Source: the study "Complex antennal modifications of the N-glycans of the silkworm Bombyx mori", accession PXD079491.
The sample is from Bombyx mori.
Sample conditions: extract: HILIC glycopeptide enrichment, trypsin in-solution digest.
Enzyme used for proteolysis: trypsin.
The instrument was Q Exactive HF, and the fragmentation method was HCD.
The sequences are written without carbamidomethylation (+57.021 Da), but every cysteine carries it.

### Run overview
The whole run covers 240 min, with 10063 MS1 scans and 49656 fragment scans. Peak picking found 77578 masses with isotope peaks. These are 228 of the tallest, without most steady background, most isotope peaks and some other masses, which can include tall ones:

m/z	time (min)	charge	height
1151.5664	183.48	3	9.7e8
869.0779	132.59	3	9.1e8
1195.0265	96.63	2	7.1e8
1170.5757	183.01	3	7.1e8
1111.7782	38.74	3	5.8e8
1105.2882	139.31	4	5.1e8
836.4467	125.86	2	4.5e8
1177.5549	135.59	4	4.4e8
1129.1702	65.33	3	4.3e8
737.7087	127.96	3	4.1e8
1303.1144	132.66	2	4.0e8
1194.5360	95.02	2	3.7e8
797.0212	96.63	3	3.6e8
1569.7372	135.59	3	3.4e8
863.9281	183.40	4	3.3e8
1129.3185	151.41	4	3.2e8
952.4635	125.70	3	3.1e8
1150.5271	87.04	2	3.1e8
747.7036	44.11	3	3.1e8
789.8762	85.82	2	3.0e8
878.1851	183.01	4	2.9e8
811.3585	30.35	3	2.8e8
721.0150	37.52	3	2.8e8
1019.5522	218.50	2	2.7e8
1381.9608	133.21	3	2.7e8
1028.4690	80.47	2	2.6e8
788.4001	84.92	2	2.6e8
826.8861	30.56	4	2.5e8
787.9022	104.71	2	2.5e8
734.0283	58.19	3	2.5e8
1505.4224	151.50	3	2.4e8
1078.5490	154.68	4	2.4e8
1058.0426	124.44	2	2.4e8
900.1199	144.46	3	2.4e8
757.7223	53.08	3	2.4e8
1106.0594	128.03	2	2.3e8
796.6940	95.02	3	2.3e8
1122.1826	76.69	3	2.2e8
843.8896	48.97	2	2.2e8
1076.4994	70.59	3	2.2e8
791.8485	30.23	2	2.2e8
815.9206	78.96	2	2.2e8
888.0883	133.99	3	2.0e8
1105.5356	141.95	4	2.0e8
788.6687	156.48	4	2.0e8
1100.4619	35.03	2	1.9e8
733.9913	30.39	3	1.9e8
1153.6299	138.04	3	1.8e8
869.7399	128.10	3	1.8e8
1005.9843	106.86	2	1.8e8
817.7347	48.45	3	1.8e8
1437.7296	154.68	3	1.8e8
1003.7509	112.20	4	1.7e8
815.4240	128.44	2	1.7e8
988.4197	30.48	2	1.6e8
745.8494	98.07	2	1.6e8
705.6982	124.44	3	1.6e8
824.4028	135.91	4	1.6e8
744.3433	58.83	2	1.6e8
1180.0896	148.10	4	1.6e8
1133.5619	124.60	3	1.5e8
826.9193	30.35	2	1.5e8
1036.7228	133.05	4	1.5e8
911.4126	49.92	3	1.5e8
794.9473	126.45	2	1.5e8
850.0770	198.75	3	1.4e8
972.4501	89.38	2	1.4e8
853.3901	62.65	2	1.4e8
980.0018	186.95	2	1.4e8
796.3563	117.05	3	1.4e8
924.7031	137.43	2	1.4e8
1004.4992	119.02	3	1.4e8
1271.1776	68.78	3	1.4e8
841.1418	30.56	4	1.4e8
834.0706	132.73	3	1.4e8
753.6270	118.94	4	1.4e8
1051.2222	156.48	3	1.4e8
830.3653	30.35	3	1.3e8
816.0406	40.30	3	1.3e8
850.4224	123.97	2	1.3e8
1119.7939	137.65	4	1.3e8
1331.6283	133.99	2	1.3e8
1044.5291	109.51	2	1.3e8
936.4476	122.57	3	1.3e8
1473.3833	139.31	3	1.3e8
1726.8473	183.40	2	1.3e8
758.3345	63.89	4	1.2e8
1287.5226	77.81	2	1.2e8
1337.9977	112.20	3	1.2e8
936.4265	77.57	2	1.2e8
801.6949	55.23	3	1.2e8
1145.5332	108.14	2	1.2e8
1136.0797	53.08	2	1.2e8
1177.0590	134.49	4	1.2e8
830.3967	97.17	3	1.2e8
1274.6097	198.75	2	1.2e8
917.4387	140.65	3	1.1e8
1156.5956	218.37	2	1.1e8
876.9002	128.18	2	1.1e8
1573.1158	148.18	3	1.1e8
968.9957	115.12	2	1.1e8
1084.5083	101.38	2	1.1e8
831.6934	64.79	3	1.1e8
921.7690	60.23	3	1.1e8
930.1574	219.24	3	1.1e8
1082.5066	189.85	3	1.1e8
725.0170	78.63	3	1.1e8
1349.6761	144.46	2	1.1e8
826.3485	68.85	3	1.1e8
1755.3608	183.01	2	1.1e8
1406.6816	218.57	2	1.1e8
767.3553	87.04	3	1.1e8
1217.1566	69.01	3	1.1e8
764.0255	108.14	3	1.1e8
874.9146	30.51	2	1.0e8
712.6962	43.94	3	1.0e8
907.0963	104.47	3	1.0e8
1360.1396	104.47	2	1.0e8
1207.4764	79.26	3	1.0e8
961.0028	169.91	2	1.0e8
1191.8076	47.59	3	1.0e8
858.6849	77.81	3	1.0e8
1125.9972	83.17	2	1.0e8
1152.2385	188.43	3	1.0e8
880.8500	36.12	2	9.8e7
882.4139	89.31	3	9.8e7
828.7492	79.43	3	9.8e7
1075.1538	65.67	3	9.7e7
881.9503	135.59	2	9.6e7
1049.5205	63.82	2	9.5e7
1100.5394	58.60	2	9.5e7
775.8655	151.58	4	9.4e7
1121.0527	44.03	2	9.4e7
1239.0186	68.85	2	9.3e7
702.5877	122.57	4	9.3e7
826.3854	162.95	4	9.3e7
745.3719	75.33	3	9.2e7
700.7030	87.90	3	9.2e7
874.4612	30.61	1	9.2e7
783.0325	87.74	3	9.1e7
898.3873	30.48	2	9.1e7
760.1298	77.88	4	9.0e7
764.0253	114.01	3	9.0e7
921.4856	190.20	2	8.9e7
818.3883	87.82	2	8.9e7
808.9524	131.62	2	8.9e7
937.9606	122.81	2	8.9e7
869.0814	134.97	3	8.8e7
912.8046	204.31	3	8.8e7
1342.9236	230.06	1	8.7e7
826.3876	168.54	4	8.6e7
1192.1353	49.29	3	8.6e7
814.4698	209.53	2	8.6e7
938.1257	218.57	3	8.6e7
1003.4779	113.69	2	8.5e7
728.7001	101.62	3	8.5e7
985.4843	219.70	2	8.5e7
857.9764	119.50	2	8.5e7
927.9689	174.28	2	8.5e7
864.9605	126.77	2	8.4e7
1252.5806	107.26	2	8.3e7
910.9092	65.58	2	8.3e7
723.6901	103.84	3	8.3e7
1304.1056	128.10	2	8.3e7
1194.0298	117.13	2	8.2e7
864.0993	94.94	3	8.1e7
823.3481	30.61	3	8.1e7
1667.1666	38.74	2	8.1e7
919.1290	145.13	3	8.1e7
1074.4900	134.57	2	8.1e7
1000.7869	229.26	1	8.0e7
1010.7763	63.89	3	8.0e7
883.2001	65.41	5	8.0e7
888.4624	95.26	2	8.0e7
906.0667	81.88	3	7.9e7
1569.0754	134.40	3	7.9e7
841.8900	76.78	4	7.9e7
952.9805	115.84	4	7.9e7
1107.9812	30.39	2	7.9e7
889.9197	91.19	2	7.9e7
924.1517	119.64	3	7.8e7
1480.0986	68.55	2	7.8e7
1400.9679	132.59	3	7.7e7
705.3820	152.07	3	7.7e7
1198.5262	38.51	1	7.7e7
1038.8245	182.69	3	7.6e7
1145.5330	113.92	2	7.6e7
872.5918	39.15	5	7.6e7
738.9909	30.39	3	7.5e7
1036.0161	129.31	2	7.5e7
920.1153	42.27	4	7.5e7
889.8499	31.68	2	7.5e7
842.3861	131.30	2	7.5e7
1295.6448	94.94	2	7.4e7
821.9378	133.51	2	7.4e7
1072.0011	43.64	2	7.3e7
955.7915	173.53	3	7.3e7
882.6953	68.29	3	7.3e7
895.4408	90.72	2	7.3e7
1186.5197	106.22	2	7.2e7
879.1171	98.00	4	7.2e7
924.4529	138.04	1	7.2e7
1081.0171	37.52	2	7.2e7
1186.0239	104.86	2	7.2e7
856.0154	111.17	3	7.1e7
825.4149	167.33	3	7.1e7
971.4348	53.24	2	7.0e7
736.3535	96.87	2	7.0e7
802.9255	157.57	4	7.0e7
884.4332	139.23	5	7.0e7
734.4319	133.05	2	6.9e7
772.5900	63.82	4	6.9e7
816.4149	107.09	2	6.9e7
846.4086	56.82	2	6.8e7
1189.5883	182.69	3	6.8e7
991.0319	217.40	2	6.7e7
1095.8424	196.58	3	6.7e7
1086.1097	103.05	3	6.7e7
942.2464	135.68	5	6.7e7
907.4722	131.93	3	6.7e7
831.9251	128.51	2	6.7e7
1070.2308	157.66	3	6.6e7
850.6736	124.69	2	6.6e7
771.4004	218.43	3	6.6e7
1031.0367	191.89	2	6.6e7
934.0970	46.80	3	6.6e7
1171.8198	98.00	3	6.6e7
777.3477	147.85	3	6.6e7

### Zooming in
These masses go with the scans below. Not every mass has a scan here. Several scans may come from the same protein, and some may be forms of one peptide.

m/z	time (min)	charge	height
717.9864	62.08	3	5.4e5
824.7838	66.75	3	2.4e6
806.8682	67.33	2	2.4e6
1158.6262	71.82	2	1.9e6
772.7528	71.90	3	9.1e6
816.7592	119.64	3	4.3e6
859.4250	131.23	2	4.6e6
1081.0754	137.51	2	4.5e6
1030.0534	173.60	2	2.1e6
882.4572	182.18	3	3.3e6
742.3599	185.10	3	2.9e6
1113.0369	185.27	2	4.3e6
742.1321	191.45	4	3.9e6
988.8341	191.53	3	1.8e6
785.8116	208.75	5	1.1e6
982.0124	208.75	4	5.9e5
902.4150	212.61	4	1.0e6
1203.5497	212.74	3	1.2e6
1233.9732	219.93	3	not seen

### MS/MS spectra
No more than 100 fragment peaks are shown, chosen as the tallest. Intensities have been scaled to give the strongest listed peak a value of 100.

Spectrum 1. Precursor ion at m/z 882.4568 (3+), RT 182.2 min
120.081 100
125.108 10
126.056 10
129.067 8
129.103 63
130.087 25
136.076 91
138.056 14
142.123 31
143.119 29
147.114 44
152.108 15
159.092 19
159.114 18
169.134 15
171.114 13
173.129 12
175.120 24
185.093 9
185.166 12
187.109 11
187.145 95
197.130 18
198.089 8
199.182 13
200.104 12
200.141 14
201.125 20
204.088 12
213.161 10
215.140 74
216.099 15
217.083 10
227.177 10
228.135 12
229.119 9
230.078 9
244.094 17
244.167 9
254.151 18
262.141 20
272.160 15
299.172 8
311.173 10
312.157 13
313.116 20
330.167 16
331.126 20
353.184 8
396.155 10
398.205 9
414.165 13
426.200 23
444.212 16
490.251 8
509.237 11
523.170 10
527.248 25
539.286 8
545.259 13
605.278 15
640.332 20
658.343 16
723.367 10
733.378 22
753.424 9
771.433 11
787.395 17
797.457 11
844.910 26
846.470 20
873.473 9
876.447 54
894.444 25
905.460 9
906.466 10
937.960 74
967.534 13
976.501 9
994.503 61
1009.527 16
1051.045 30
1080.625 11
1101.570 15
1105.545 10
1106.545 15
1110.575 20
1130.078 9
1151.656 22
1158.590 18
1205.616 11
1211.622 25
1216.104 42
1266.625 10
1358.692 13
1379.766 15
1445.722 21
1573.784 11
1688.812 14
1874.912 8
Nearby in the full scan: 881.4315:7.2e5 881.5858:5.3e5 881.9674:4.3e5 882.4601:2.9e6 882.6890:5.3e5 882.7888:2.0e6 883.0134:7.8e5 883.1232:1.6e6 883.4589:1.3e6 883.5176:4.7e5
Identified fragments:
120.081 → imm. F
129.067 → internal GA
129.103 → y1-H2O
130.087 → y1-NH3
136.076 → imm. Y
147.114 → y1
159.114 → internal SV-CO
173.129 → internal LS-CO
187.109 → internal SV
187.145 → a2
197.130 → b2-H2O
198.089 → internal GGT-H2O
199.182 → internal LL-CO
201.125 → internal LS
215.140 → b2
216.099 → internal GGT
217.083 → internal TD
227.177 → internal LL
229.119 → internal EV
230.078 → internal DGG
244.094 → internal DGA
254.151 → internal GTL-H2O
262.141 → y2
272.160 → internal GTL
312.157 → b3-H2O
330.167 → b3
331.126 → internal TDGG
426.200 → b5-H2O
444.212 → b5
490.251 → y4
527.248 → b6-H2O
545.259 → b6
605.278 → y5
640.332 → b7-H2O
658.343 → b7
723.367 → y12^2
733.378 → y6
753.424 → b8-H2O
771.433 → b8
787.395 → y14^2
844.910 → y15^2
876.447 → prec-H2O^3
894.444 → y16^2
937.960 → y17^2
994.503 → y18^2
1009.527 → y8
1051.045 → y19^2
1101.570 → y20^2
1110.575 → y9
1130.078 → y21^2
1158.590 → y22^2
1211.622 → y10
1216.104 → y23^2
1266.625 → y24^2
1358.692 → y11
1445.722 → y12
1573.784 → y14
1688.812 → y15
1874.912 → y17
Call: LTDGGTLLSVDGASFTTYLKDEVDK [0.99]

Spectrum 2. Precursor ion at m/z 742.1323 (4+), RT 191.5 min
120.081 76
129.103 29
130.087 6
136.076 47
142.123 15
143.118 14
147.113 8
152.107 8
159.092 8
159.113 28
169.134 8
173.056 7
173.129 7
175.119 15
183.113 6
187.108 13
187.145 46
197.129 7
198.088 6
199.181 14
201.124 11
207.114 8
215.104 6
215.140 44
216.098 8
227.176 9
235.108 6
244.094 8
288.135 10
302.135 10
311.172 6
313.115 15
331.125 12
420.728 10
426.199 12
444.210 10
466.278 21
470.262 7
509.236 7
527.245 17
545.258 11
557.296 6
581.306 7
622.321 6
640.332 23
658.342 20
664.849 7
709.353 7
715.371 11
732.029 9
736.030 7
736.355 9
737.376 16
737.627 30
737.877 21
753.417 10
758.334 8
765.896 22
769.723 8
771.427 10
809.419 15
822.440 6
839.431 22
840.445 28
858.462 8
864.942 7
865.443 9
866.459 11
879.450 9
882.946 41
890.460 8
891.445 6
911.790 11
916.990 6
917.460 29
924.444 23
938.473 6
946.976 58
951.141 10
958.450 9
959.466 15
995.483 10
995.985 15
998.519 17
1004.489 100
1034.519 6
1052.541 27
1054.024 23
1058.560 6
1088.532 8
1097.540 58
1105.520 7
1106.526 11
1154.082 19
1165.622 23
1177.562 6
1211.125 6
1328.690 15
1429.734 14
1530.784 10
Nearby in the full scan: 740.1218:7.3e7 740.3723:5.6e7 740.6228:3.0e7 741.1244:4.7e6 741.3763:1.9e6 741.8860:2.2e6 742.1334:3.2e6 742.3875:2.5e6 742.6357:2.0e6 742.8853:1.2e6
Identified fragments:
120.081 → imm. F
136.076 → imm. Y
159.113 → internal SV-CO
173.056 → internal DG
173.129 → internal LS-CO
175.119 → y1
183.113 → internal LS-H2O
187.108 → internal SV
187.145 → a2
197.129 → b2-H2O
198.088 → internal GGT-H2O
199.181 → internal LL-CO
201.124 → internal LS
207.114 → internal SF-CO
215.104 → internal VD
215.140 → b2
216.098 → internal GGT
227.176 → internal LL
235.108 → internal SF
244.094 → internal DGA
302.135 → internal SVD
331.125 → internal TDGG
426.199 → b5-H2O
444.210 → b5
466.278 → y3
527.245 → b6-H2O
545.258 → b6
581.306 → y4
640.332 → b7-H2O
658.342 → b7
664.849 → y10^2
715.371 → y11^2
732.029 → y19^3
737.376 → prec-H2O^4
737.627 → prec-NH3^4
737.877 → prec-NH3^4 M+1
753.417 → b8-H2O
765.896 → y12^2
769.723 → y20^3
771.427 → b8
809.419 → y6
839.431 → y13^2
840.445 → b9-H2O
858.462 → b9
882.946 → y14^2
917.460 → y25^3
924.444 → y7
946.976 → y16^2
951.141 → y26^3
995.483 → y17-H2O^2
995.985 → y17-NH3^2
1004.489 → y17^2
1052.541 → y8
1054.024 → y18^2
1088.532 → y19-H2O^2
1097.540 → y19^2
1154.082 → y20^2
1165.622 → y9
1328.690 → y10
1429.734 → y11
1530.784 → y12
Call: LTDGGTLLSVDGASFTTYLKDEVDKYR picked at isotope +1 [0.99]

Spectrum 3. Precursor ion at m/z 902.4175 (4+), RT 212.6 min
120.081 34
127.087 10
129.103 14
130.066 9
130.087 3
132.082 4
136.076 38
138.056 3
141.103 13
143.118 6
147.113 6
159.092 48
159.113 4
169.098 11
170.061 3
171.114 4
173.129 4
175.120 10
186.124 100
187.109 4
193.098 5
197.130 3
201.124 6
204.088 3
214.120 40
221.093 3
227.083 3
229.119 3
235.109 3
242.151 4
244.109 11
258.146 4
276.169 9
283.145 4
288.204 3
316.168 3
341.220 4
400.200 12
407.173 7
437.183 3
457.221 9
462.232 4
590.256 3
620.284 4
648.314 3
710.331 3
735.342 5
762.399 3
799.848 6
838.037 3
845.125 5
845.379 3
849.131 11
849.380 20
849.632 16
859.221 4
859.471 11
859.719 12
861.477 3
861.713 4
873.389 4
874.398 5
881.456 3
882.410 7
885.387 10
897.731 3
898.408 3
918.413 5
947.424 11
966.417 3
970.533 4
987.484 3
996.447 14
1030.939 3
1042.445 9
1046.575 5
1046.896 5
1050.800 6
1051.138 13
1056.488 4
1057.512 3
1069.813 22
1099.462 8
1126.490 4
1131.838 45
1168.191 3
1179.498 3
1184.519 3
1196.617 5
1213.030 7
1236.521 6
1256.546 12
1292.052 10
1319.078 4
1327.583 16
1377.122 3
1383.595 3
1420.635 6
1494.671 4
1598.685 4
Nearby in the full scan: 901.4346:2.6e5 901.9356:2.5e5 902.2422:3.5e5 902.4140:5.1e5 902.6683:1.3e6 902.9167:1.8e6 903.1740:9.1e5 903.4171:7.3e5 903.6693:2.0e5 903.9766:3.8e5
Identified fragments:
120.081 → imm. F
136.076 → imm. Y
143.118 → internal VA-CO
159.092 → imm. W
159.113 → internal SV-CO
169.098 → internal SV-H2O
171.114 → internal VA
175.120 → y1
186.124 → a2
187.109 → internal SV
193.098 → internal GY-CO
214.120 → b2
221.093 → internal GY
235.109 → internal FS
242.151 → internal VAA
244.109 → internal WG
258.146 → internal SVA
276.169 → y2
400.200 → b3
407.173 → internal WGY
457.221 → b4
462.232 → y4
590.256 → y9^2
620.284 → b5
648.314 → y5
735.342 → y6
799.848 → y13^2
838.037 → y22^3
849.131 → y30^4
849.380 → y30^4 M+1
849.632 → y30^4 M+2
861.713 → y23^3
882.410 → y7
885.387 → y24^3
918.413 → y25^3
947.424 → y26^3
966.417 → y16^2
996.447 → y27^3
1030.939 → y17^2
1042.445 → y8
1050.800 → y28^3
1051.138 → y28^3 M+1
1069.813 → y29^3
1099.462 → y18^2
1131.838 → y30^3
1179.498 → y9
1184.519 → y20^2
1213.030 → y21^2
1236.521 → y10
1256.546 → y22^2
1292.052 → y23^2
1319.078 → y24-NH3^2
1327.583 → y24^2
1377.122 → y25^2
1383.595 → y11
1420.635 → y26^2
1598.685 → y13
Call: NVWGYFSVAASGGLHEFADSQFGHCFSWGETR [0.99]

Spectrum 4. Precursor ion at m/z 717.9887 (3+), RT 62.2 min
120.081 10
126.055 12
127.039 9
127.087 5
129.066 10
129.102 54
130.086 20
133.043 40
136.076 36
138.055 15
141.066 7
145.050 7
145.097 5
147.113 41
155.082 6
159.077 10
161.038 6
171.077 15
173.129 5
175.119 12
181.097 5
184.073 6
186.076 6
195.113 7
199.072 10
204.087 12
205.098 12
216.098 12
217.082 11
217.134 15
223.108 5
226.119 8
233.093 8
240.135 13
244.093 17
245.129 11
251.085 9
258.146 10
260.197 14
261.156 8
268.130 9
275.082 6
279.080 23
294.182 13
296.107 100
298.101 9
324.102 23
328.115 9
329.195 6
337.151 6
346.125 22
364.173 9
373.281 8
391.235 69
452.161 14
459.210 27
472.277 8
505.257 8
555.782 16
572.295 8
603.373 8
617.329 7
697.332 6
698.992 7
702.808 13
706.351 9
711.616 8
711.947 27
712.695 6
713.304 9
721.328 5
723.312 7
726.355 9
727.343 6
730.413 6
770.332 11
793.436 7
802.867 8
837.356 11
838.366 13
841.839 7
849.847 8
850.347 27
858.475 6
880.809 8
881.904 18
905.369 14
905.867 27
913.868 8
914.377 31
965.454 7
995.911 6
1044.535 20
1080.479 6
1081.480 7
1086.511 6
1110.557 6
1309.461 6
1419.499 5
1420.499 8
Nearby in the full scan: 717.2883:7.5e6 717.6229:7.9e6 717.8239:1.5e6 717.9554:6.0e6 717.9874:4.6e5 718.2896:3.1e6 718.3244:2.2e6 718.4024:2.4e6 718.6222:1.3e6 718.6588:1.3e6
Identified fragments: none
Call: unknown

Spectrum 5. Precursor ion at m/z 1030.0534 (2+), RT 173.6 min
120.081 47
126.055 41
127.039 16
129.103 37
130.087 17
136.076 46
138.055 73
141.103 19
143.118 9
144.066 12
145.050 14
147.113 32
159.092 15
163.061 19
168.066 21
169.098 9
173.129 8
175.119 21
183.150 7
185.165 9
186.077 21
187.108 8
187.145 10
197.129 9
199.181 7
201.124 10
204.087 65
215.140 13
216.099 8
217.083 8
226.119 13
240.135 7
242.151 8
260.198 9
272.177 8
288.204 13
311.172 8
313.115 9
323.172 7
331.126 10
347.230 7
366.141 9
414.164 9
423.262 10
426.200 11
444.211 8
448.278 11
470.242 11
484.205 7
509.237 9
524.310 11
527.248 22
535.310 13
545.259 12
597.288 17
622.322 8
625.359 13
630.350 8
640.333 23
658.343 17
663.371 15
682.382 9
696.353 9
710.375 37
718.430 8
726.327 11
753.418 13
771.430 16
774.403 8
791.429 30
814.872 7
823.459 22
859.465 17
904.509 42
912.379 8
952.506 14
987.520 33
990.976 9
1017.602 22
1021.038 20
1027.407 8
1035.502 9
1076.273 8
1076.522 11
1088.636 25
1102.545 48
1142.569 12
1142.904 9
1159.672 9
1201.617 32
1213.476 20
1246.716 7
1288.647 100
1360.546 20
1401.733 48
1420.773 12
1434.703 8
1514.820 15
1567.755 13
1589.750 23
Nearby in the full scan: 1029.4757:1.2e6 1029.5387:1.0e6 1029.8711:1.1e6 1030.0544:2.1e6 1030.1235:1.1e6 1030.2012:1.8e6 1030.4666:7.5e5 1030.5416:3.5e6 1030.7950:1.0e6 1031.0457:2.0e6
Relative to scan 1, the neutral mass is about 586.26 Da lighter. The peaks in common include that scan's b2, b5, b6, b7, b8 and y1. Moved by the same mass: scan 1's y8 to 423.262 (y3 here), y9 to 524.310 (y4 here), y10 to 625.359 (y5 here), y12 to 859.465 (y7 here), y14 to 987.520 (y9 here).
Identified fragments:
120.081 → imm. F
129.103 → y1-H2O
130.087 → y1-NH3
136.076 → imm. Y
147.113 → y1
187.145 → a2
197.129 → b2-H2O
215.140 → b2
216.099 → internal GGT
260.198 → y2
331.126 → internal TDGG
423.262 → y3
426.200 → b5-H2O
444.211 → b5
524.310 → y4
527.248 → b6-H2O
545.259 → b6
625.359 → y5
630.350 → a7
640.333 → b7-H2O
658.343 → b7
753.418 → b8-H2O
771.430 → b8
859.465 → y7
987.520 → y9
1021.038 → prec-H2O^2
1102.545 → y10
1201.617 → y11
1288.647 → y12
1401.733 → y13
1514.820 → y14
Call: LTDGGTLLSVDGASFTTYLK [0.99]

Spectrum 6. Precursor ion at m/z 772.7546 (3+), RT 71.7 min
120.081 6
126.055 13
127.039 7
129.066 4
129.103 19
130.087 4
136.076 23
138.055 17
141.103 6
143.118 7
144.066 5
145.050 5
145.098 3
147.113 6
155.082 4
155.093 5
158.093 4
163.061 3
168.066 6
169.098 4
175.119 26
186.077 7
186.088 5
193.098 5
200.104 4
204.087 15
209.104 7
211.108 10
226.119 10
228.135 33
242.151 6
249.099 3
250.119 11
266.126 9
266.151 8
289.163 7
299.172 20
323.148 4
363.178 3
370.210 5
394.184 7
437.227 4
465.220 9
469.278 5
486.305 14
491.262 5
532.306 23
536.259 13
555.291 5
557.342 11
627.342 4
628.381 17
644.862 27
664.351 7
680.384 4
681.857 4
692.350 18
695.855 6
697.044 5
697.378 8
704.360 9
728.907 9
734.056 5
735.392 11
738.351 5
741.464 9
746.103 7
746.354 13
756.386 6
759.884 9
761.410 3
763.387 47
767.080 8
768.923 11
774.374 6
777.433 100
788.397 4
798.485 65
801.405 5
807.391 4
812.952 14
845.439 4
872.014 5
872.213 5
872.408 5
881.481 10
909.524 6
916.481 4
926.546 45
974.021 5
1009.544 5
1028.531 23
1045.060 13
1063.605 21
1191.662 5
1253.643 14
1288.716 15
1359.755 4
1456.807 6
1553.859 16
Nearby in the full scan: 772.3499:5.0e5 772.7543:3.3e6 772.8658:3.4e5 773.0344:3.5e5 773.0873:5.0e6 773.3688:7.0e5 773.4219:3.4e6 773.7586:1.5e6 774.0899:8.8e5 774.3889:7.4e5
Identified fragments:
129.066 → internal AG
141.103 → internal AP-CO
158.093 → y1-NH3
169.098 → internal AP
175.119 → y1
186.088 → internal GQ
200.104 → internal QA
209.104 → internal HA
211.108 → b2-NH3
226.119 → internal PQ
228.135 → b2
242.151 → internal GLA
266.126 → internal QH
266.151 → internal APP
299.172 → b3
323.148 → internal GQH
363.178 → internal PQH
370.210 → b4
394.184 → internal QHQ
469.278 → y4-NH3
486.305 → y4
491.262 → internal PPAPQ
532.306 → y10^2
555.291 → b6
557.342 → y5
628.381 → y6
644.862 → y12^2
664.351 → a7
680.384 → y13^2
692.350 → b7
695.855 → b14^2
697.044 → y21^3
697.378 → y21^3 M+1
728.907 → y14^2
735.392 → a8
741.464 → y7
746.354 → b8-NH3
759.884 → b15^2
763.387 → b8
767.080 → prec-NH3^3
768.923 → y15-NH3^2
777.433 → y15^2
788.397 → b16^2
798.485 → y8
812.952 → y16^2
881.481 → y17^2
909.524 → y9-NH3
926.546 → y9
974.021 → y19^2
1009.544 → y20^2
1028.531 → b11
1045.060 → y21^2
1063.605 → y10
1191.662 → y11
1253.643 → b13
1288.716 → y12
1359.755 → y13
1456.807 → y14
1553.859 → y15
Call: VQAAGQHAPPAPQHQGLAAPTLR [0.99]

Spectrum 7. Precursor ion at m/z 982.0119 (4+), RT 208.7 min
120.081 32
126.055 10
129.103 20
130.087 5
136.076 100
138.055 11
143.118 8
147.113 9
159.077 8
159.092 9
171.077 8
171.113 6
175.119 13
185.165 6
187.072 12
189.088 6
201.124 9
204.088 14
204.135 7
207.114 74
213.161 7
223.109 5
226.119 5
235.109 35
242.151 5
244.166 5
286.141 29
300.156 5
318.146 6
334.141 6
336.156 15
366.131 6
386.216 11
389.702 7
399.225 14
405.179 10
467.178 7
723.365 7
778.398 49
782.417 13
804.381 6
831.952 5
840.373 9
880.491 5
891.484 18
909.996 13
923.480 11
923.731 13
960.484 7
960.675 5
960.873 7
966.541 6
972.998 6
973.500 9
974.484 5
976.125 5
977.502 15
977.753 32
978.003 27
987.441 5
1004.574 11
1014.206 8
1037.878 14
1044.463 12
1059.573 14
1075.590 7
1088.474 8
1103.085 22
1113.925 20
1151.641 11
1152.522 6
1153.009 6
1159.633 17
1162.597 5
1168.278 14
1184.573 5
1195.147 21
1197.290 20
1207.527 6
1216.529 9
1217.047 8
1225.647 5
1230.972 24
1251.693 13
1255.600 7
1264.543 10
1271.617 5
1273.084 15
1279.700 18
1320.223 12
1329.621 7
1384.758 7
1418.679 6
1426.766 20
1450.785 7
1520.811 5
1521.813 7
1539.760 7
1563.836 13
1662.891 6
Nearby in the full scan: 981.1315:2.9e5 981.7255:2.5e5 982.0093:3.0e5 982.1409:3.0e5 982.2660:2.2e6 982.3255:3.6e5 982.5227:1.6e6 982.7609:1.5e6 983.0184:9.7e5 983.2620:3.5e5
Identified fragments:
120.081 → imm. F
136.076 → imm. Y
143.118 → internal LG-CO
159.077 → internal TG
171.077 → internal TS-H2O
171.113 → internal LG
175.119 → y1
187.072 → internal GE
189.088 → internal TS
201.124 → internal LS
207.114 → a2
235.109 → b2
242.151 → internal LQ
300.156 → internal DIA
318.146 → b3-H2O
336.156 → b3
366.131 → internal SYD
386.216 → y3
389.702 → y7^2
399.225 → internal ELGV
405.179 → b4-H2O
467.178 → internal TSYD
778.398 → y7
782.417 → y13^2
804.381 → b14^2
831.952 → y14^2
880.491 → y24^3
891.484 → y8
909.996 → y16^2
923.480 → y33^4
923.731 → y33^4 M+1
960.873 → y26^3
966.541 → y17^2
974.484 → b26^3
977.502 → prec-H2O^4
977.753 → prec-NH3^4
978.003 → prec-NH3^4 M+1
1004.574 → y9
1014.206 → y27^3
1037.878 → y28^3
1059.573 → y19^2
1075.590 → y29^3
1103.085 → y20^2
1113.925 → y30^3
1151.641 → y10
1159.633 → y21^2
1168.278 → y31^3
1195.147 → y22^2
1197.290 → y32^3
1230.972 → y33^3
1251.693 → y23^2
1279.700 → y11
1320.223 → y24^2
1426.766 → y12
1520.811 → y27^2
1563.836 → y13
1662.891 → y14
Call: AYTSYDIACLQHLALSGELGVVHFQFILPTGHPNR [0.99]

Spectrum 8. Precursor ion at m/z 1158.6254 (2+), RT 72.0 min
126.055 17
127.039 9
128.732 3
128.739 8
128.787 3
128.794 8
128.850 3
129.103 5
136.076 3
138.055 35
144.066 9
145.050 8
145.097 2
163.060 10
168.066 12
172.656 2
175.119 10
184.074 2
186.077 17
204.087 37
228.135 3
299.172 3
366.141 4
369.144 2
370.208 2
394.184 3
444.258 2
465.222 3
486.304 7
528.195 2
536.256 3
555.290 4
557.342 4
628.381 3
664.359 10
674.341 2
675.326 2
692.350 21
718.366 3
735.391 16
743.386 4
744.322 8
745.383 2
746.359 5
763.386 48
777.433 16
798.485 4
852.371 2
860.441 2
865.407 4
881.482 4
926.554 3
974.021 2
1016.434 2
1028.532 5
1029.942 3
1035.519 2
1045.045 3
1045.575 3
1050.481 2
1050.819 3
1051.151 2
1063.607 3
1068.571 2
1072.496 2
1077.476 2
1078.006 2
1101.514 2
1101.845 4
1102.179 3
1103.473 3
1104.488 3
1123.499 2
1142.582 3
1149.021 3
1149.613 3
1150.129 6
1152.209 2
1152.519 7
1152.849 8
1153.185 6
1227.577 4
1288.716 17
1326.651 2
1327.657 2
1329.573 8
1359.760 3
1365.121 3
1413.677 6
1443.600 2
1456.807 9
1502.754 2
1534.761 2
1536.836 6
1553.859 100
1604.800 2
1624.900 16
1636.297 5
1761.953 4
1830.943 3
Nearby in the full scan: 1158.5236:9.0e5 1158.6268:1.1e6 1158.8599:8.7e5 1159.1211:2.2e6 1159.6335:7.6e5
The same neutral mass as scan 6, in a different charge state and at about the same time. Recurring here: scan 6's y10, y12, y13, y14, y15, y15^2, y17^2 and y19^2.
Identified fragments:
175.119 → y1
228.135 → b2
299.172 → b3
370.208 → b4
394.184 → internal QHQ
486.304 → y4
555.290 → b6
557.342 → y5
628.381 → y6
664.359 → a7
674.341 → b7-H2O
675.326 → b7-NH3
692.350 → b7
735.391 → a8
745.383 → b8-H2O
746.359 → b8-NH3
763.386 → b8
777.433 → y15^2
798.485 → y8
860.441 → b9
881.482 → y17^2
974.021 → y19^2
1028.532 → b11
1063.607 → y10
1149.613 → prec-H2O^2
1288.716 → y12
1359.760 → y13
1456.807 → y14
1536.836 → y15-NH3
1553.859 → y15
1624.900 → y16
1761.953 → y17
1830.943 → b19
Call: VQAAGQHAPPAPQHQGLAAPTLR [0.99]

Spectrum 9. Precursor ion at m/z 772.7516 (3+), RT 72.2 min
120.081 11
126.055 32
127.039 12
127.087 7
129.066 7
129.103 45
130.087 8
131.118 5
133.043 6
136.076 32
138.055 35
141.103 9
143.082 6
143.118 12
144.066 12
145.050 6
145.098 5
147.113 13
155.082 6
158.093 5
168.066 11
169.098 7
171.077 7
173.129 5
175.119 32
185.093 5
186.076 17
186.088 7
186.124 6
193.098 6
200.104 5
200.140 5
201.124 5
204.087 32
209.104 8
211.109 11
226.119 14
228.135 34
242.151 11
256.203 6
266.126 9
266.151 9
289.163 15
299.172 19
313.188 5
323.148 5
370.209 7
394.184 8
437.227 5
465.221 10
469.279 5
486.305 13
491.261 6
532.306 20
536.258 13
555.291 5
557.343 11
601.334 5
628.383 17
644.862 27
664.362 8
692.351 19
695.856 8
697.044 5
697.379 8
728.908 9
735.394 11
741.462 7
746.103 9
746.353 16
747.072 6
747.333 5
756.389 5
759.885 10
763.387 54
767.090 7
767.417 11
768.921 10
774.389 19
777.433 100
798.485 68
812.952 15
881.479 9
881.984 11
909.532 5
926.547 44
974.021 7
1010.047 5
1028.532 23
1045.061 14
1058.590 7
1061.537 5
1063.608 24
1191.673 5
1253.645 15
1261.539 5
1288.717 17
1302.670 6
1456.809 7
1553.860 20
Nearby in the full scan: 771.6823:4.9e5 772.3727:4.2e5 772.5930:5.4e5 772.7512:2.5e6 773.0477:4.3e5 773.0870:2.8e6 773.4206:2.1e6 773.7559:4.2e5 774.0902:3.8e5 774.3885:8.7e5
The same neutral mass as scan 8, at another charge and at about the same time. Shared peaks include that scan's y8, y10, y12, y14, y15, y15^2, y17^2 and y19^2.
Identified fragments:
129.066 → internal AG
141.103 → internal AP-CO
143.082 → internal AA
158.093 → y1-NH3
169.098 → internal AP
175.119 → y1
186.088 → internal GQ
186.124 → y3-H2O^2
200.104 → internal QA
200.140 → a2
209.104 → internal HA
211.109 → b2-NH3
226.119 → internal PQ
228.135 → b2
242.151 → internal GLA
266.126 → internal QH
266.151 → internal APP
299.172 → b3
313.188 → internal GLAA
323.148 → internal GQH
370.209 → b4
394.184 → internal QHQ
469.279 → y4-NH3
486.305 → y4
491.261 → internal PPAPQ
532.306 → y10^2
555.291 → b6
557.343 → y5
628.383 → y6
644.862 → y12^2
692.351 → b7
695.856 → b14^2
697.044 → y21^3
697.379 → y21^3 M+1
728.908 → y14^2
735.394 → a8
741.462 → y7
759.885 → b15^2
763.387 → b8
768.921 → y15-NH3^2
777.433 → y15^2
798.485 → y8
812.952 → y16^2
881.479 → y17^2
881.984 → y17^2 M+1
926.547 → y9
974.021 → y19^2
1028.532 → b11
1045.061 → y21^2
1063.608 → y10
1191.673 → y11
1253.645 → b13
1288.717 → y12
1456.809 → y14
1553.860 → y15
Call: VQAAGQHAPPAPQHQGLAAPTLR [0.99]

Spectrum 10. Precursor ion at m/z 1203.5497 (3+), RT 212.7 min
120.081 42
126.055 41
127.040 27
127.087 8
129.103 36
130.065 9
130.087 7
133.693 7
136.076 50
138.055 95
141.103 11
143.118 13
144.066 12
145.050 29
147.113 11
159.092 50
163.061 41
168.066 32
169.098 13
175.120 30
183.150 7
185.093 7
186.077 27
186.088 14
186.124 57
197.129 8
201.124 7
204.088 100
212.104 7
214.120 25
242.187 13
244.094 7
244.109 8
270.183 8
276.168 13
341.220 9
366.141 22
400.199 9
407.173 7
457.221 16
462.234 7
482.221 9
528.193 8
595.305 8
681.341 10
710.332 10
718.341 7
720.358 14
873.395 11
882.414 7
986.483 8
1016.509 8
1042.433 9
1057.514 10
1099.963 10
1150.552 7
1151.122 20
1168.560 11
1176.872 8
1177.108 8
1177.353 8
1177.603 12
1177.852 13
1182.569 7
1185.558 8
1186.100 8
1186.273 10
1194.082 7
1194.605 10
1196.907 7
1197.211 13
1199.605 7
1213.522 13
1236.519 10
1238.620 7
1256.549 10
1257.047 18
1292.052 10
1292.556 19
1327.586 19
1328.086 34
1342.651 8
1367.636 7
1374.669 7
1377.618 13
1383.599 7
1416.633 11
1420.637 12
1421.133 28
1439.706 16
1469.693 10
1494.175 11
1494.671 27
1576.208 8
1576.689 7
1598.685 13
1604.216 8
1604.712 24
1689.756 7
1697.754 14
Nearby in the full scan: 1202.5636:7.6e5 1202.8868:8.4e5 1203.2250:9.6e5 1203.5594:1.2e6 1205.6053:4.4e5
Identified fragments:
120.081 → imm. F
136.076 → imm. Y
159.092 → imm. W
175.120 → y1
186.124 → a2
214.120 → b2
276.168 → y2
400.199 → b3
407.173 → internal WGY
457.221 → b4
462.234 → y4
882.414 → y7
1042.433 → y8
1099.963 → y18^2
1182.569 → b11
1197.211 → prec-H2O^3
1213.522 → y21^2
1236.519 → y10
1257.047 → y22^2
1292.556 → y23^2
1328.086 → y24^2
1377.618 → y25^2
1383.599 → y11
1421.133 → y26^2
1494.671 → y27^2
1576.208 → y28^2
1604.712 → y29^2
1697.754 → y30^2
Call: NVWGYFSVAASGGLHEFADSQ[Deamidated]FGHCFSWGETR picked at isotope +1 [0.90]

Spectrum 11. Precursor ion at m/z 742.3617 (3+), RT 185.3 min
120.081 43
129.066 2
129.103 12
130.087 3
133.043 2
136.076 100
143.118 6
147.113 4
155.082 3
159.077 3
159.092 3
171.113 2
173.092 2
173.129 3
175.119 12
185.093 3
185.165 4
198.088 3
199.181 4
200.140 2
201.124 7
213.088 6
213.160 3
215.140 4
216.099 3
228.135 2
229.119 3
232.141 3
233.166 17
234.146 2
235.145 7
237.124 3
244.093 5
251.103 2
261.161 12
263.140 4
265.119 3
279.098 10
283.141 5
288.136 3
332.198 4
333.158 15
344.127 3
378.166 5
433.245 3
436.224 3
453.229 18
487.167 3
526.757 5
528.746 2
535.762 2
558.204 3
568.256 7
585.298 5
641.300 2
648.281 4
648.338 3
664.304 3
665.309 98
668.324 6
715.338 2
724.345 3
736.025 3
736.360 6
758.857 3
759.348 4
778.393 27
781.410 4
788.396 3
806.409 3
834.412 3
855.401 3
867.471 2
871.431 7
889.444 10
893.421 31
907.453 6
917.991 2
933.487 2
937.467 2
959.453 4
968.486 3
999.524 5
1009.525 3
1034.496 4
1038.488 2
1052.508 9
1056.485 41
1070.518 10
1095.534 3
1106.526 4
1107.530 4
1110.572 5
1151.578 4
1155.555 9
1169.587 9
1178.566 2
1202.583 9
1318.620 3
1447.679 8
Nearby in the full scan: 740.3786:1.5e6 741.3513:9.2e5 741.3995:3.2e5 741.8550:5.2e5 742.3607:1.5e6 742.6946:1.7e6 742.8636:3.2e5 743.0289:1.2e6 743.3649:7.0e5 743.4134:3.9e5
Identified fragments:
120.081 → imm. F
136.076 → imm. Y
155.082 → internal AT-H2O
159.077 → internal GT
173.092 → internal AT
175.119 → y1
185.093 → internal PD-CO
198.088 → internal SQ-H2O
201.124 → internal DI-CO
213.088 → internal PD
216.099 → internal SQ
229.119 → internal DI
233.166 → a2
235.145 → internal YV-CO
237.124 → internal TY-CO
251.103 → internal YD-CO
261.161 → b2
263.140 → internal YV
265.119 → internal TY
279.098 → internal YD
332.198 → b3
333.158 → y5^2
344.127 → internal PDM
378.166 → internal VYD
433.245 → b4
453.229 → y3
528.746 → y8^2
568.256 → y4
648.281 → y5-NH3
648.338 → b6
665.309 → y5
736.360 → prec-H2O^3
778.393 → y6
788.396 → b8-H2O
806.409 → b8
889.444 → b9-H2O
893.421 → y7
907.453 → b9
1052.508 → b10-H2O
1056.485 → y8
1070.518 → b10
1151.578 → b11-H2O
1155.555 → y9
1169.587 → b11
1318.620 → y10
1447.679 → b13
Call: FLATSQGTTYVYDIPDMFR [0.99]

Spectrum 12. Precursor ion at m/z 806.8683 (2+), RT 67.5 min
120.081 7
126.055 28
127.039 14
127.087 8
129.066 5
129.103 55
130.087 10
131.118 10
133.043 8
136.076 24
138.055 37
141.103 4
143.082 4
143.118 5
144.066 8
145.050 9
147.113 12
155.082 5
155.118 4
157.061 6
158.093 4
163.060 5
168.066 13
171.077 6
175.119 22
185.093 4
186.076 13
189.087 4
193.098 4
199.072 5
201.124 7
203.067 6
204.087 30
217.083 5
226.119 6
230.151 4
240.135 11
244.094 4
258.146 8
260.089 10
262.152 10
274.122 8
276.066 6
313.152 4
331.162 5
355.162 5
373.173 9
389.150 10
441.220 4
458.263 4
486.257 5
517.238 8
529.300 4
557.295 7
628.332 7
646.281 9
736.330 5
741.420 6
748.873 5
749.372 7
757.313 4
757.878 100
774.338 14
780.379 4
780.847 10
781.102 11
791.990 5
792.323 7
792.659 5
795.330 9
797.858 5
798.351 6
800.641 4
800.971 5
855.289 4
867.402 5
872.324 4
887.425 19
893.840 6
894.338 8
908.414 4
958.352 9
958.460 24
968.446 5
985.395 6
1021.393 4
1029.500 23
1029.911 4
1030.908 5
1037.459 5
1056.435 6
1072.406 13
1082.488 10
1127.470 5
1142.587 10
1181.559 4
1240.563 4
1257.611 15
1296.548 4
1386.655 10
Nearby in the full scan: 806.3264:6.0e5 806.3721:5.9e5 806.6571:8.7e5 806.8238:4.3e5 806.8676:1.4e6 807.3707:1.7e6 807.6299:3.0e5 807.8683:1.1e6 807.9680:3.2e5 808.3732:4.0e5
Identified fragments:
158.093 → y1-NH3
175.119 → y1
230.151 → a2
240.135 → b2-H2O
258.146 → b2
262.152 → y2
355.162 → b3-H2O
373.173 → b3
458.263 → a4
486.257 → b4
517.238 → y5-H3PO4
529.300 → a5
557.295 → b5
628.332 → b6
646.281 → y6-H3PO4
741.420 → b7
757.878 → prec-H3PO4^2
774.338 → y7-H3PO4
797.858 → prec-H2O^2
798.351 → prec-NH3^2
855.289 → y7-NH3
872.324 → y7
887.425 → y8-H3PO4
958.460 → y9-H3PO4
985.395 → y8
1029.500 → y10-H3PO4
1056.435 → y9
1127.470 → y10
1142.587 → y11-H3PO4
1240.563 → y11
1257.611 → y12-H3PO4
1386.655 → y13-H3PO4
Call: KEDLAALQEGS[Phospho]ESR [0.95]

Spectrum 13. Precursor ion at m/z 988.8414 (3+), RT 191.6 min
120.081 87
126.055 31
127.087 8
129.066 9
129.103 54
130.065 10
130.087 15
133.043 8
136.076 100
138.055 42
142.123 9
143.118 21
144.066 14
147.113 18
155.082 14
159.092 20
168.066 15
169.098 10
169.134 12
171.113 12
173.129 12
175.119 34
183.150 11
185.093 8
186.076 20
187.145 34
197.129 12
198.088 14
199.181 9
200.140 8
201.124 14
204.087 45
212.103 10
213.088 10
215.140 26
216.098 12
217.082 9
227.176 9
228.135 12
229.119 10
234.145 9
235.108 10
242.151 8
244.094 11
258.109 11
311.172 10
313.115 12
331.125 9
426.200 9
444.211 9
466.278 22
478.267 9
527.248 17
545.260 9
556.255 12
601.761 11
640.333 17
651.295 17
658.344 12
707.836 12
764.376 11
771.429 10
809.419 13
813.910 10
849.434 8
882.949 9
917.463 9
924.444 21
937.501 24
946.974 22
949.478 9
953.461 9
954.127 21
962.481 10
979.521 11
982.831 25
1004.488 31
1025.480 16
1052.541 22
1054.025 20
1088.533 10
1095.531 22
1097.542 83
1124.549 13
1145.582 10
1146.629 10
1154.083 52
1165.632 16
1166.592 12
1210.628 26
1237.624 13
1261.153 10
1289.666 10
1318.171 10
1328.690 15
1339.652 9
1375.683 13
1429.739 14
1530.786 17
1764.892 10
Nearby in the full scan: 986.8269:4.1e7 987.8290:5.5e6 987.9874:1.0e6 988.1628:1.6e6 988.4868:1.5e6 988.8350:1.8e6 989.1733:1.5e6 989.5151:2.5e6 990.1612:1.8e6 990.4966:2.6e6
Relative to scan 1, this peptide measures about 319.15 Da heavier. The peaks in common include that scan's b2, b5, b6, b7 and b8. Shifted by that mass: that scan's y1 to 466.278 (y3 here), y4 to 809.419 (y6 here), y5 to 924.444 (y7 here), y6 to 1052.541 (y8 here), y8 to 1328.690 (y10 here).
Identified fragments:
120.081 → imm. F
129.066 → internal GA
136.076 → imm. Y
173.129 → internal LS-CO
175.119 → y1
187.145 → a2
197.129 → b2-H2O
198.088 → internal GGT-H2O
199.181 → internal LL-CO
201.124 → internal LS
215.140 → b2
216.098 → internal GGT
217.082 → internal TD
227.176 → internal LL
229.119 → internal EV
235.108 → internal SF
244.094 → internal DGA
331.125 → internal TDGG
426.200 → b5-H2O
444.211 → b5
466.278 → y3
527.248 → b6-H2O
545.260 → b6
640.333 → b7-H2O
658.344 → b7
771.429 → b8
809.419 → y6
882.949 → y14^2
917.463 → y25^3
924.444 → y7
946.974 → y16^2
982.831 → prec-H2O^3
1004.488 → y17^2
1052.541 → y8
1054.025 → y18^2
1088.533 → y19-H2O^2
1097.542 → y19^2
1154.083 → y20^2
1165.632 → y9
1210.628 → y21^2
1261.153 → y22^2
1289.666 → y23^2
1318.171 → y24^2
1328.690 → y10
1375.683 → y25^2
1429.739 → y11
1530.786 → y12
1764.892 → y14
Call: LTDGGTLLSVDGASFTTYLKDEVDKYR [0.99]

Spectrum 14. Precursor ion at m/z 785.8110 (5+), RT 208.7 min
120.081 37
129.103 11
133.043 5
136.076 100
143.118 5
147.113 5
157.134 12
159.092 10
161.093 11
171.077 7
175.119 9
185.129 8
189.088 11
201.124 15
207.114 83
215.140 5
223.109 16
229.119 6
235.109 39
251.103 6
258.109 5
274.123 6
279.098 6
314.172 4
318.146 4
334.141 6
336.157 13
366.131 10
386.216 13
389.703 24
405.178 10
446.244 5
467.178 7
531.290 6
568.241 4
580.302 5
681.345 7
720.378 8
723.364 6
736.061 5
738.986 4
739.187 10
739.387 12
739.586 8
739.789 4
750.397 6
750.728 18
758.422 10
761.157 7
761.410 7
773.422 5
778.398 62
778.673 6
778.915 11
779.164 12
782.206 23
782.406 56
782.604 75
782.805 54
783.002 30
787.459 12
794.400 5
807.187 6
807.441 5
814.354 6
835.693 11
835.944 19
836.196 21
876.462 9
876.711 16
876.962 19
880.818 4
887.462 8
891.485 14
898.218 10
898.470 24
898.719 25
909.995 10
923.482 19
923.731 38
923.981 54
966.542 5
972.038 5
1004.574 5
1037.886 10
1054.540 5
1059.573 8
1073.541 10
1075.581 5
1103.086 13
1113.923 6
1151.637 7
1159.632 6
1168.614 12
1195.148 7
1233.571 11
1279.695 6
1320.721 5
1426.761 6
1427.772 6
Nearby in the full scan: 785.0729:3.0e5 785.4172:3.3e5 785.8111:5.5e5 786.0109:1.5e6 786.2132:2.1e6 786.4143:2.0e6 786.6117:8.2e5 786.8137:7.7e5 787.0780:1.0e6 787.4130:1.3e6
The same neutral mass as scan 7, at another charge and at about the same time. Recurring here: that scan's y17^2, y19^2, y20^2, y21^2, y22^2, y28^3, y29^3 and y30^3.
Identified fragments:
120.081 → imm. F
133.043 → imm. C(cam)
136.076 → imm. Y
157.134 → internal IA-CO
161.093 → internal TS-CO
171.077 → internal TS-H2O
175.119 → y1
185.129 → internal IA
189.088 → internal TS
201.124 → internal LS
207.114 → a2
223.109 → internal SY-CO
229.119 → internal DI
235.109 → b2
251.103 → internal SY
274.123 → internal CL
279.098 → internal YD
318.146 → b3-H2O
336.157 → b3
366.131 → internal SYD
386.216 → y3
389.703 → y7^2
405.178 → b4-H2O
446.244 → y8^2
467.178 → internal TSYD
568.241 → b5-H2O
580.302 → y5
681.345 → y6
738.986 → y33^5
739.187 → y33^5 M+1
739.387 → y33^5 M+2
739.586 → y33^5 M+3
773.422 → y21^3
778.398 → y7
782.206 → prec-H2O^5
782.406 → prec-H2O^5 M+1
782.604 → prec-H2O^5 M+2
782.805 → prec-H2O^5 M+3
891.485 → y8
909.995 → y16^2
966.542 → y17^2
1004.574 → y9
1037.886 → y28^3
1059.573 → y19^2
1075.581 → y29^3
1103.086 → y20^2
1113.923 → y30^3
1151.637 → y10
1159.632 → y21^2
1195.148 → y22^2
1279.695 → y11
1426.761 → y12
1427.772 → y12 M+1
Call: AYTSYDIACLQHLALSGELGVVHFQFILPTGHPNR [0.99]

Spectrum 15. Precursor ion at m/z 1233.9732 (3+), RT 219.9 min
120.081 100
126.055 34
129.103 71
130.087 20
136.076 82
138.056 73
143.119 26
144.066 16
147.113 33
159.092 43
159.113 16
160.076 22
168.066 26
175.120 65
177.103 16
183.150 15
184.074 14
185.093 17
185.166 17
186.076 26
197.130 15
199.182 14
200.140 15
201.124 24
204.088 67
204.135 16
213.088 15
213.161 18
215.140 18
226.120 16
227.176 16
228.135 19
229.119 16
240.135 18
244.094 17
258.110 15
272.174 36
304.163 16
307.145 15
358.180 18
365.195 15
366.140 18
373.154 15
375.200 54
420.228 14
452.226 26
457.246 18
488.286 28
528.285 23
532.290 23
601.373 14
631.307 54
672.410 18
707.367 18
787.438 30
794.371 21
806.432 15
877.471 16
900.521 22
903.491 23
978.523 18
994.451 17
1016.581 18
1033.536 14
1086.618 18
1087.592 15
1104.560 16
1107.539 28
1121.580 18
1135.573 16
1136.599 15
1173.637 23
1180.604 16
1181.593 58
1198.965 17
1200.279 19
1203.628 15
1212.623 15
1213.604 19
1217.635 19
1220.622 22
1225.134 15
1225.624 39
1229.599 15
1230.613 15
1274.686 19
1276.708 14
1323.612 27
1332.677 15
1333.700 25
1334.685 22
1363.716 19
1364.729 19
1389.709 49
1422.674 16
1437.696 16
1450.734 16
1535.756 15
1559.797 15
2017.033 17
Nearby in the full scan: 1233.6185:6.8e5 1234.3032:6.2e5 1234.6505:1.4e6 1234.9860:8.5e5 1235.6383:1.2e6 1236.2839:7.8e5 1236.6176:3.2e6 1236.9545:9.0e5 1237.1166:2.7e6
Identified fragments:
120.081 → imm. F
136.076 → imm. Y
159.092 → imm. W
175.120 → y1
185.093 → b2-H2O
304.163 → y2
358.180 → y3-NH3
375.200 → y3
488.286 → y4
601.373 → y5
672.410 → y6
707.367 → b6
787.438 → y7
900.521 → y8
903.491 → b8-H2O
1016.581 → b9-H2O
1173.637 → y10
1200.279 → y31^3
1274.686 → y11
1276.708 → b11
1389.709 → y12
Call: TTVEYLITLLETTSFQENNIDTSWLDALIAER [0.90]

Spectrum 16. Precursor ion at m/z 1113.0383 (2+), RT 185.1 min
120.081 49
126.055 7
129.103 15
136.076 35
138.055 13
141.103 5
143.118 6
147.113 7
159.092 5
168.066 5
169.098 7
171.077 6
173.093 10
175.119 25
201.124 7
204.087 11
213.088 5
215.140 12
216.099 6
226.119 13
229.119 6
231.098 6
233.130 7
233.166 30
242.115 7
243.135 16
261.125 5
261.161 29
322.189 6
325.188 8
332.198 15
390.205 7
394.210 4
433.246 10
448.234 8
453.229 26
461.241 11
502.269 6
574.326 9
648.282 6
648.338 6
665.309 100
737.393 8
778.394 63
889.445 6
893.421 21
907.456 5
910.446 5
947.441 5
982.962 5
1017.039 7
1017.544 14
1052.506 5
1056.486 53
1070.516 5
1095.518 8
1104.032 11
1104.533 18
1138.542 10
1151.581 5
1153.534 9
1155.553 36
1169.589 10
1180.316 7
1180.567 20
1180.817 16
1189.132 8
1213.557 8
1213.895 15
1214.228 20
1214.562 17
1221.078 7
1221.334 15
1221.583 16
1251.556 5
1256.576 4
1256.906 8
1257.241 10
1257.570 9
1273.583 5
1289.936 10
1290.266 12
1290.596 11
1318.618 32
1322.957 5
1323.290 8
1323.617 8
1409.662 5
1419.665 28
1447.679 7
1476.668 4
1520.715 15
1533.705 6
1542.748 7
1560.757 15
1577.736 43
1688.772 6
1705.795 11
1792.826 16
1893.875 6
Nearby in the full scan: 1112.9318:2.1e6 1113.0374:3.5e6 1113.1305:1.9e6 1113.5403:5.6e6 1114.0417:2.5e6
The same neutral mass as scan 11, in a different charge state and at about the same time. Shared peaks include scan 11's y1, y3, y5, y6, y7, y8, y9 and y10.
Identified fragments:
120.081 → imm. F
136.076 → imm. Y
173.093 → internal AT
175.119 → y1
201.124 → internal DI-CO
213.088 → internal PD
216.099 → internal SQ
229.119 → internal DI
233.166 → a2
261.161 → b2
322.189 → y2
332.198 → b3
433.246 → b4
453.229 → y3
502.269 → b5-H2O
648.282 → y5-NH3
648.338 → b6
665.309 → y5
778.394 → y6
889.445 → b9-H2O
893.421 → y7
907.456 → b9
947.441 → y16^2
982.962 → y17^2
1052.506 → b10-H2O
1056.486 → y8
1070.516 → b10
1104.032 → prec-H2O^2
1104.533 → prec-NH3^2
1151.581 → b11-H2O
1155.553 → y9
1169.589 → b11
1318.618 → y10
1419.665 → y11
1447.679 → b13
1520.715 → y12
1542.748 → b14-H2O
1560.757 → b14
1577.736 → y13
1688.772 → y14-NH3
1705.795 → y14
1792.826 → y15
1893.875 → y16
Call: FLATSQGTTYVYDIPDMFR [0.99]

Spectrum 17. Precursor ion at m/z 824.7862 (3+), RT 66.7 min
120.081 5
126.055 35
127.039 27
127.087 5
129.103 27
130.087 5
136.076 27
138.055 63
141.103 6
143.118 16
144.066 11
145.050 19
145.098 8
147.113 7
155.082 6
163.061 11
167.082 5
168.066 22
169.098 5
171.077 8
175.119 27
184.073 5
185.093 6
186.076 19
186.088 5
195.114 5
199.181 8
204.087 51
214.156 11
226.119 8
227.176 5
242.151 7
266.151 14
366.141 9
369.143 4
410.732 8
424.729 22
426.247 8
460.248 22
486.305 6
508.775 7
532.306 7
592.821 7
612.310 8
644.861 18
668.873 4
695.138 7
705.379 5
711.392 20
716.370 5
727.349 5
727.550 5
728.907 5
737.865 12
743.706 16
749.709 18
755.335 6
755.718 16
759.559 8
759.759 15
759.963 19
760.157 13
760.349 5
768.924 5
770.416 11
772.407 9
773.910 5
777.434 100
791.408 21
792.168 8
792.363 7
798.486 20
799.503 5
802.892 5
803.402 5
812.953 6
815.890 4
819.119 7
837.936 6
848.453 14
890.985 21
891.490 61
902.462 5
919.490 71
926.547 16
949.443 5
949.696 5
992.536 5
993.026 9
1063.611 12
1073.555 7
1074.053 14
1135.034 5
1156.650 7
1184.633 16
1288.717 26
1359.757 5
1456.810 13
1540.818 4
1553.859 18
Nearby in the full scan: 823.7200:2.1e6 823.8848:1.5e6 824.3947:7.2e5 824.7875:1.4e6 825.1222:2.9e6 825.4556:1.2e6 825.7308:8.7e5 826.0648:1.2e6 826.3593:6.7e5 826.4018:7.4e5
Against scan 6, this peptide measures about 156.09 Da heavier. Recurring here: scan 6's y12, y12^2, y13, y14, y14^2, y15, y15^2 and y16^2. Shifted by that mass, divided by the ion's charge: that scan's b6 to 711.392 (b7 here), b7 to 848.453 (b8 here), b8 to 919.490 (b9 here), b11 to 1184.633 (b12 here), b14^2 to 773.910 (b15^2 here).
Identified fragments:
175.119 → y1
242.151 → internal GLA
266.151 → internal APP
424.729 → b8^2
460.248 → b9^2
486.305 → y4
508.775 → b10^2
532.306 → y10^2
592.821 → b12^2
644.861 → y12^2
705.379 → b14^2
711.392 → b7
728.907 → y14^2
768.924 → y15-NH3^2
773.910 → b15^2
777.434 → y15^2
798.486 → y8
812.953 → y16^2
837.936 → b16^2
848.453 → b8
891.490 → a9
902.462 → b9-NH3
919.490 → b9
926.547 → y9
1063.611 → y10
1184.633 → b12
1288.717 → y12
1359.757 → y13
1456.810 → y14
1553.859 → y15
Call: RVQAAGQHAPPAPQHQGLAAPTLR [0.90]

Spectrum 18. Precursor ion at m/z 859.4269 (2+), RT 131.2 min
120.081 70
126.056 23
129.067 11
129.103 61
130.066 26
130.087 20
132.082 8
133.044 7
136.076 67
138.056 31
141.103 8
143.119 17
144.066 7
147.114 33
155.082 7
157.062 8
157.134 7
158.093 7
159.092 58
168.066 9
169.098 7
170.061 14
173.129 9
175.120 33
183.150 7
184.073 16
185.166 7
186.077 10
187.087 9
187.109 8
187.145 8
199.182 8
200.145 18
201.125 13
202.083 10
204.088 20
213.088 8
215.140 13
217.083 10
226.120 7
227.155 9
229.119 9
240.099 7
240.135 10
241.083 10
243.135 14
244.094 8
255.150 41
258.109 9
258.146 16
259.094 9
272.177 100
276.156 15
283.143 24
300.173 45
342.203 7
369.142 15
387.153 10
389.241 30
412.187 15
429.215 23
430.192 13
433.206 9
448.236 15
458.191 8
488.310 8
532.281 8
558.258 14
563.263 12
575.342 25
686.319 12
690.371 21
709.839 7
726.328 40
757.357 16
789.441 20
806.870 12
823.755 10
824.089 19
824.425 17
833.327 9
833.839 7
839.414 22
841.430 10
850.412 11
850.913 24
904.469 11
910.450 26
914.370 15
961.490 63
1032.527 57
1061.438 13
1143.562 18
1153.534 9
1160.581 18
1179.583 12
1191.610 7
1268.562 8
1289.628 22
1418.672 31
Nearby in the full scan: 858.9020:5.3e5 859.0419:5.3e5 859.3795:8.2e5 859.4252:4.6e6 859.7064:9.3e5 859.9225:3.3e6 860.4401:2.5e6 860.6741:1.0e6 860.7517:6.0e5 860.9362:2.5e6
Identified fragments:
129.103 → y1-H2O
130.087 → y1-NH3
147.114 → y1
159.092 → imm. W
244.094 → internal AGD
258.146 → y2-H2O
272.177 → a2
276.156 → y2
300.173 → b2
342.203 → internal VLE
369.142 → internal EEQ-H2O
387.153 → internal EEQ
389.241 → y3
429.215 → b3
458.191 → internal EEQA
488.310 → y4
558.258 → b4
575.342 → y5
686.319 → b5
690.371 → y6
709.839 → y13^2
757.357 → b6
789.441 → y7
850.412 → prec-H2O^2
850.913 → prec-NH3^2
904.469 → y8
961.490 → y9
1032.527 → y10
1143.562 → y11-NH3
1160.581 → y11
1289.628 → y12
1418.672 → y13
Call: WLEEQAGDVDSVLEK [0.99]

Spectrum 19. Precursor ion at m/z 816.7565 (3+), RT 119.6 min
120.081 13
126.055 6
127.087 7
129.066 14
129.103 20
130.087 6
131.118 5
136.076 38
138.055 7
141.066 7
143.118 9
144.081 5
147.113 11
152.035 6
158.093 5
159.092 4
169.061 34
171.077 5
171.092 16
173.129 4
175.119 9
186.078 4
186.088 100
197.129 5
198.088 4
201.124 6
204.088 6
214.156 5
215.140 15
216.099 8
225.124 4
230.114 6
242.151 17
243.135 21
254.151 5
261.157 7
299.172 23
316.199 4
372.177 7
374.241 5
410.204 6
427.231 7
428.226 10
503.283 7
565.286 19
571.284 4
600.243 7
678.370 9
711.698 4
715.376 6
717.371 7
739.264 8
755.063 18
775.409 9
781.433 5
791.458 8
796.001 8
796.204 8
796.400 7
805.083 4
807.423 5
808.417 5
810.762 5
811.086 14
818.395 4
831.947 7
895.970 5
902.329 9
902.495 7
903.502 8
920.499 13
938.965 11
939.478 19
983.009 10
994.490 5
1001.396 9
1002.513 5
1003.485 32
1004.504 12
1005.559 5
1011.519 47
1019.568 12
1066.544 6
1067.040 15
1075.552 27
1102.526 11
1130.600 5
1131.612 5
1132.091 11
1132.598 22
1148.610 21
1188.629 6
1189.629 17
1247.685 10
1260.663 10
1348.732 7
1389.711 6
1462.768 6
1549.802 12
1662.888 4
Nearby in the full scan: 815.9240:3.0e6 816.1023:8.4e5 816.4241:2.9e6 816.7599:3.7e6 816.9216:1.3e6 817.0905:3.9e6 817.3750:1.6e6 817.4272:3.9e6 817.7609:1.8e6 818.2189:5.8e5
Identified fragments:
129.103 → y1-H2O
130.087 → y1-NH3
147.113 → y1
158.093 → a2
169.061 → b2-NH3
173.129 → internal LS-CO
186.088 → b2
198.088 → internal SQ-H2O
201.124 → internal LS
214.156 → internal QI-CO
216.099 → internal SQ
242.151 → internal QI
299.172 → b3
410.204 → b4-NH3
427.231 → b4
428.226 → y4
565.286 → y5
571.284 → b6
678.370 → y6
717.371 → y20^3
755.063 → y21^3
775.409 → y14^2
791.458 → y7
811.086 → prec-NH3^3
831.947 → y15^2
895.970 → y16^2
902.495 → y8-H2O
920.499 → y8
983.009 → y18^2
1002.513 → b19-NH3^2
1011.519 → y19^2
1019.568 → y9
1066.544 → y20-H2O^2
1067.040 → y20-NH3^2
1075.552 → y20^2
1130.600 → y10-H2O
1132.091 → y21^2
1132.598 → y21^2 M+1
1148.610 → y10
1247.685 → y11
1348.732 → y12
1462.768 → y13
1549.802 → y14
1662.888 → y15
Call: GQIQGSSQLSNTVEVELIHSGHK [0.99]
Probably mixed in: LEEAGGATSAQIELNK (2+, m/z 815.93): b2 243.135, y2 261.157, b3 372.177, y3 374.241, y4 503.283, y11 1131.612, y12 1188.629

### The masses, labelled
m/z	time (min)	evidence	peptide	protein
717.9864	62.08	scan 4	unlabelled	-
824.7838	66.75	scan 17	RVQAAGQHAPPAPQHQGLAAPTLR	Acetyl-CoA carboxylase (A0A8R2C8L4)
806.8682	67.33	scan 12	KEDLAALQEGS[Phospho]ESR	Acetyl-CoA carboxylase (A0A8R2C8L4)
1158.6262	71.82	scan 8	VQAAGQHAPPAPQHQGLAAPTLR	Acetyl-CoA carboxylase (A0A8R2C8L4)
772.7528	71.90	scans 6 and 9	VQAAGQHAPPAPQHQGLAAPTLR	Acetyl-CoA carboxylase (A0A8R2C8L4)
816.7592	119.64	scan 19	GQIQGSSQLSNTVEVELIHSGHK	Acetyl-CoA carboxylase (A0A8R2C8L4)
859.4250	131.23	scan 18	WLEEQAGDVDSVLEK	Acetyl-CoA carboxylase (A0A8R2C8L4)
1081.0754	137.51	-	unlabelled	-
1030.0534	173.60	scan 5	LTDGGTLLSVDGASFTTYLK	Acetyl-CoA carboxylase (A0A8R2C8L4)
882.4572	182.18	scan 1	LTDGGTLLSVDGASFTTYLKDEVDK	Acetyl-CoA carboxylase (A0A8R2C8L4)
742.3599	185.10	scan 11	FLATSQGTTYVYDIPDMFR	Acetyl-CoA carboxylase (A0A8R2C8L4)
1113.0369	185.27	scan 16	FLATSQGTTYVYDIPDMFR	Acetyl-CoA carboxylase (A0A8R2C8L4)
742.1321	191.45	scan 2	LTDGGTLLSVDGASFTTYLKDEVDKYR picked at isotope +1	Acetyl-CoA carboxylase (A0A8R2C8L4)
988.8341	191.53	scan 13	LTDGGTLLSVDGASFTTYLKDEVDKYR	Acetyl-CoA carboxylase (A0A8R2C8L4)
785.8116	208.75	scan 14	AYTSYDIACLQHLALSGELGVVHFQFILPTGHPNR	Acetyl-CoA carboxylase (A0A8R2C8L4)
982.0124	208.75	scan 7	AYTSYDIACLQHLALSGELGVVHFQFILPTGHPNR	Acetyl-CoA carboxylase (A0A8R2C8L4)
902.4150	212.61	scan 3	NVWGYFSVAASGGLHEFADSQFGHCFSWGETR	Acetyl-CoA carboxylase (A0A8R2C8L4)
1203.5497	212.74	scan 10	NVWGYFSVAASGGLHEFADSQ[Deamidated]FGHCFSWGETR picked at isotope +1	Acetyl-CoA carboxylase (A0A8R2C8L4)
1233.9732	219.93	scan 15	TTVEYLITLLETTSFQENNIDTSWLDALIAER	Acetyl-CoA carboxylase (A0A8R2C8L4)

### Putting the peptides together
- Scans 1, 2, 3, 5, 6, 7, 8, 9, 10, 11, 12, 13, 14, 15, 16, 17, 18 and 19: 12 peptides of Acetyl-CoA carboxylase (A0A8R2C8L4). These scans cover residues 578-609, 631-662, 700-722, 751-777, 1198-1232, 1301-1314, 1627-1645, 2298-2321 and 2346-2360 of its 2400 residues.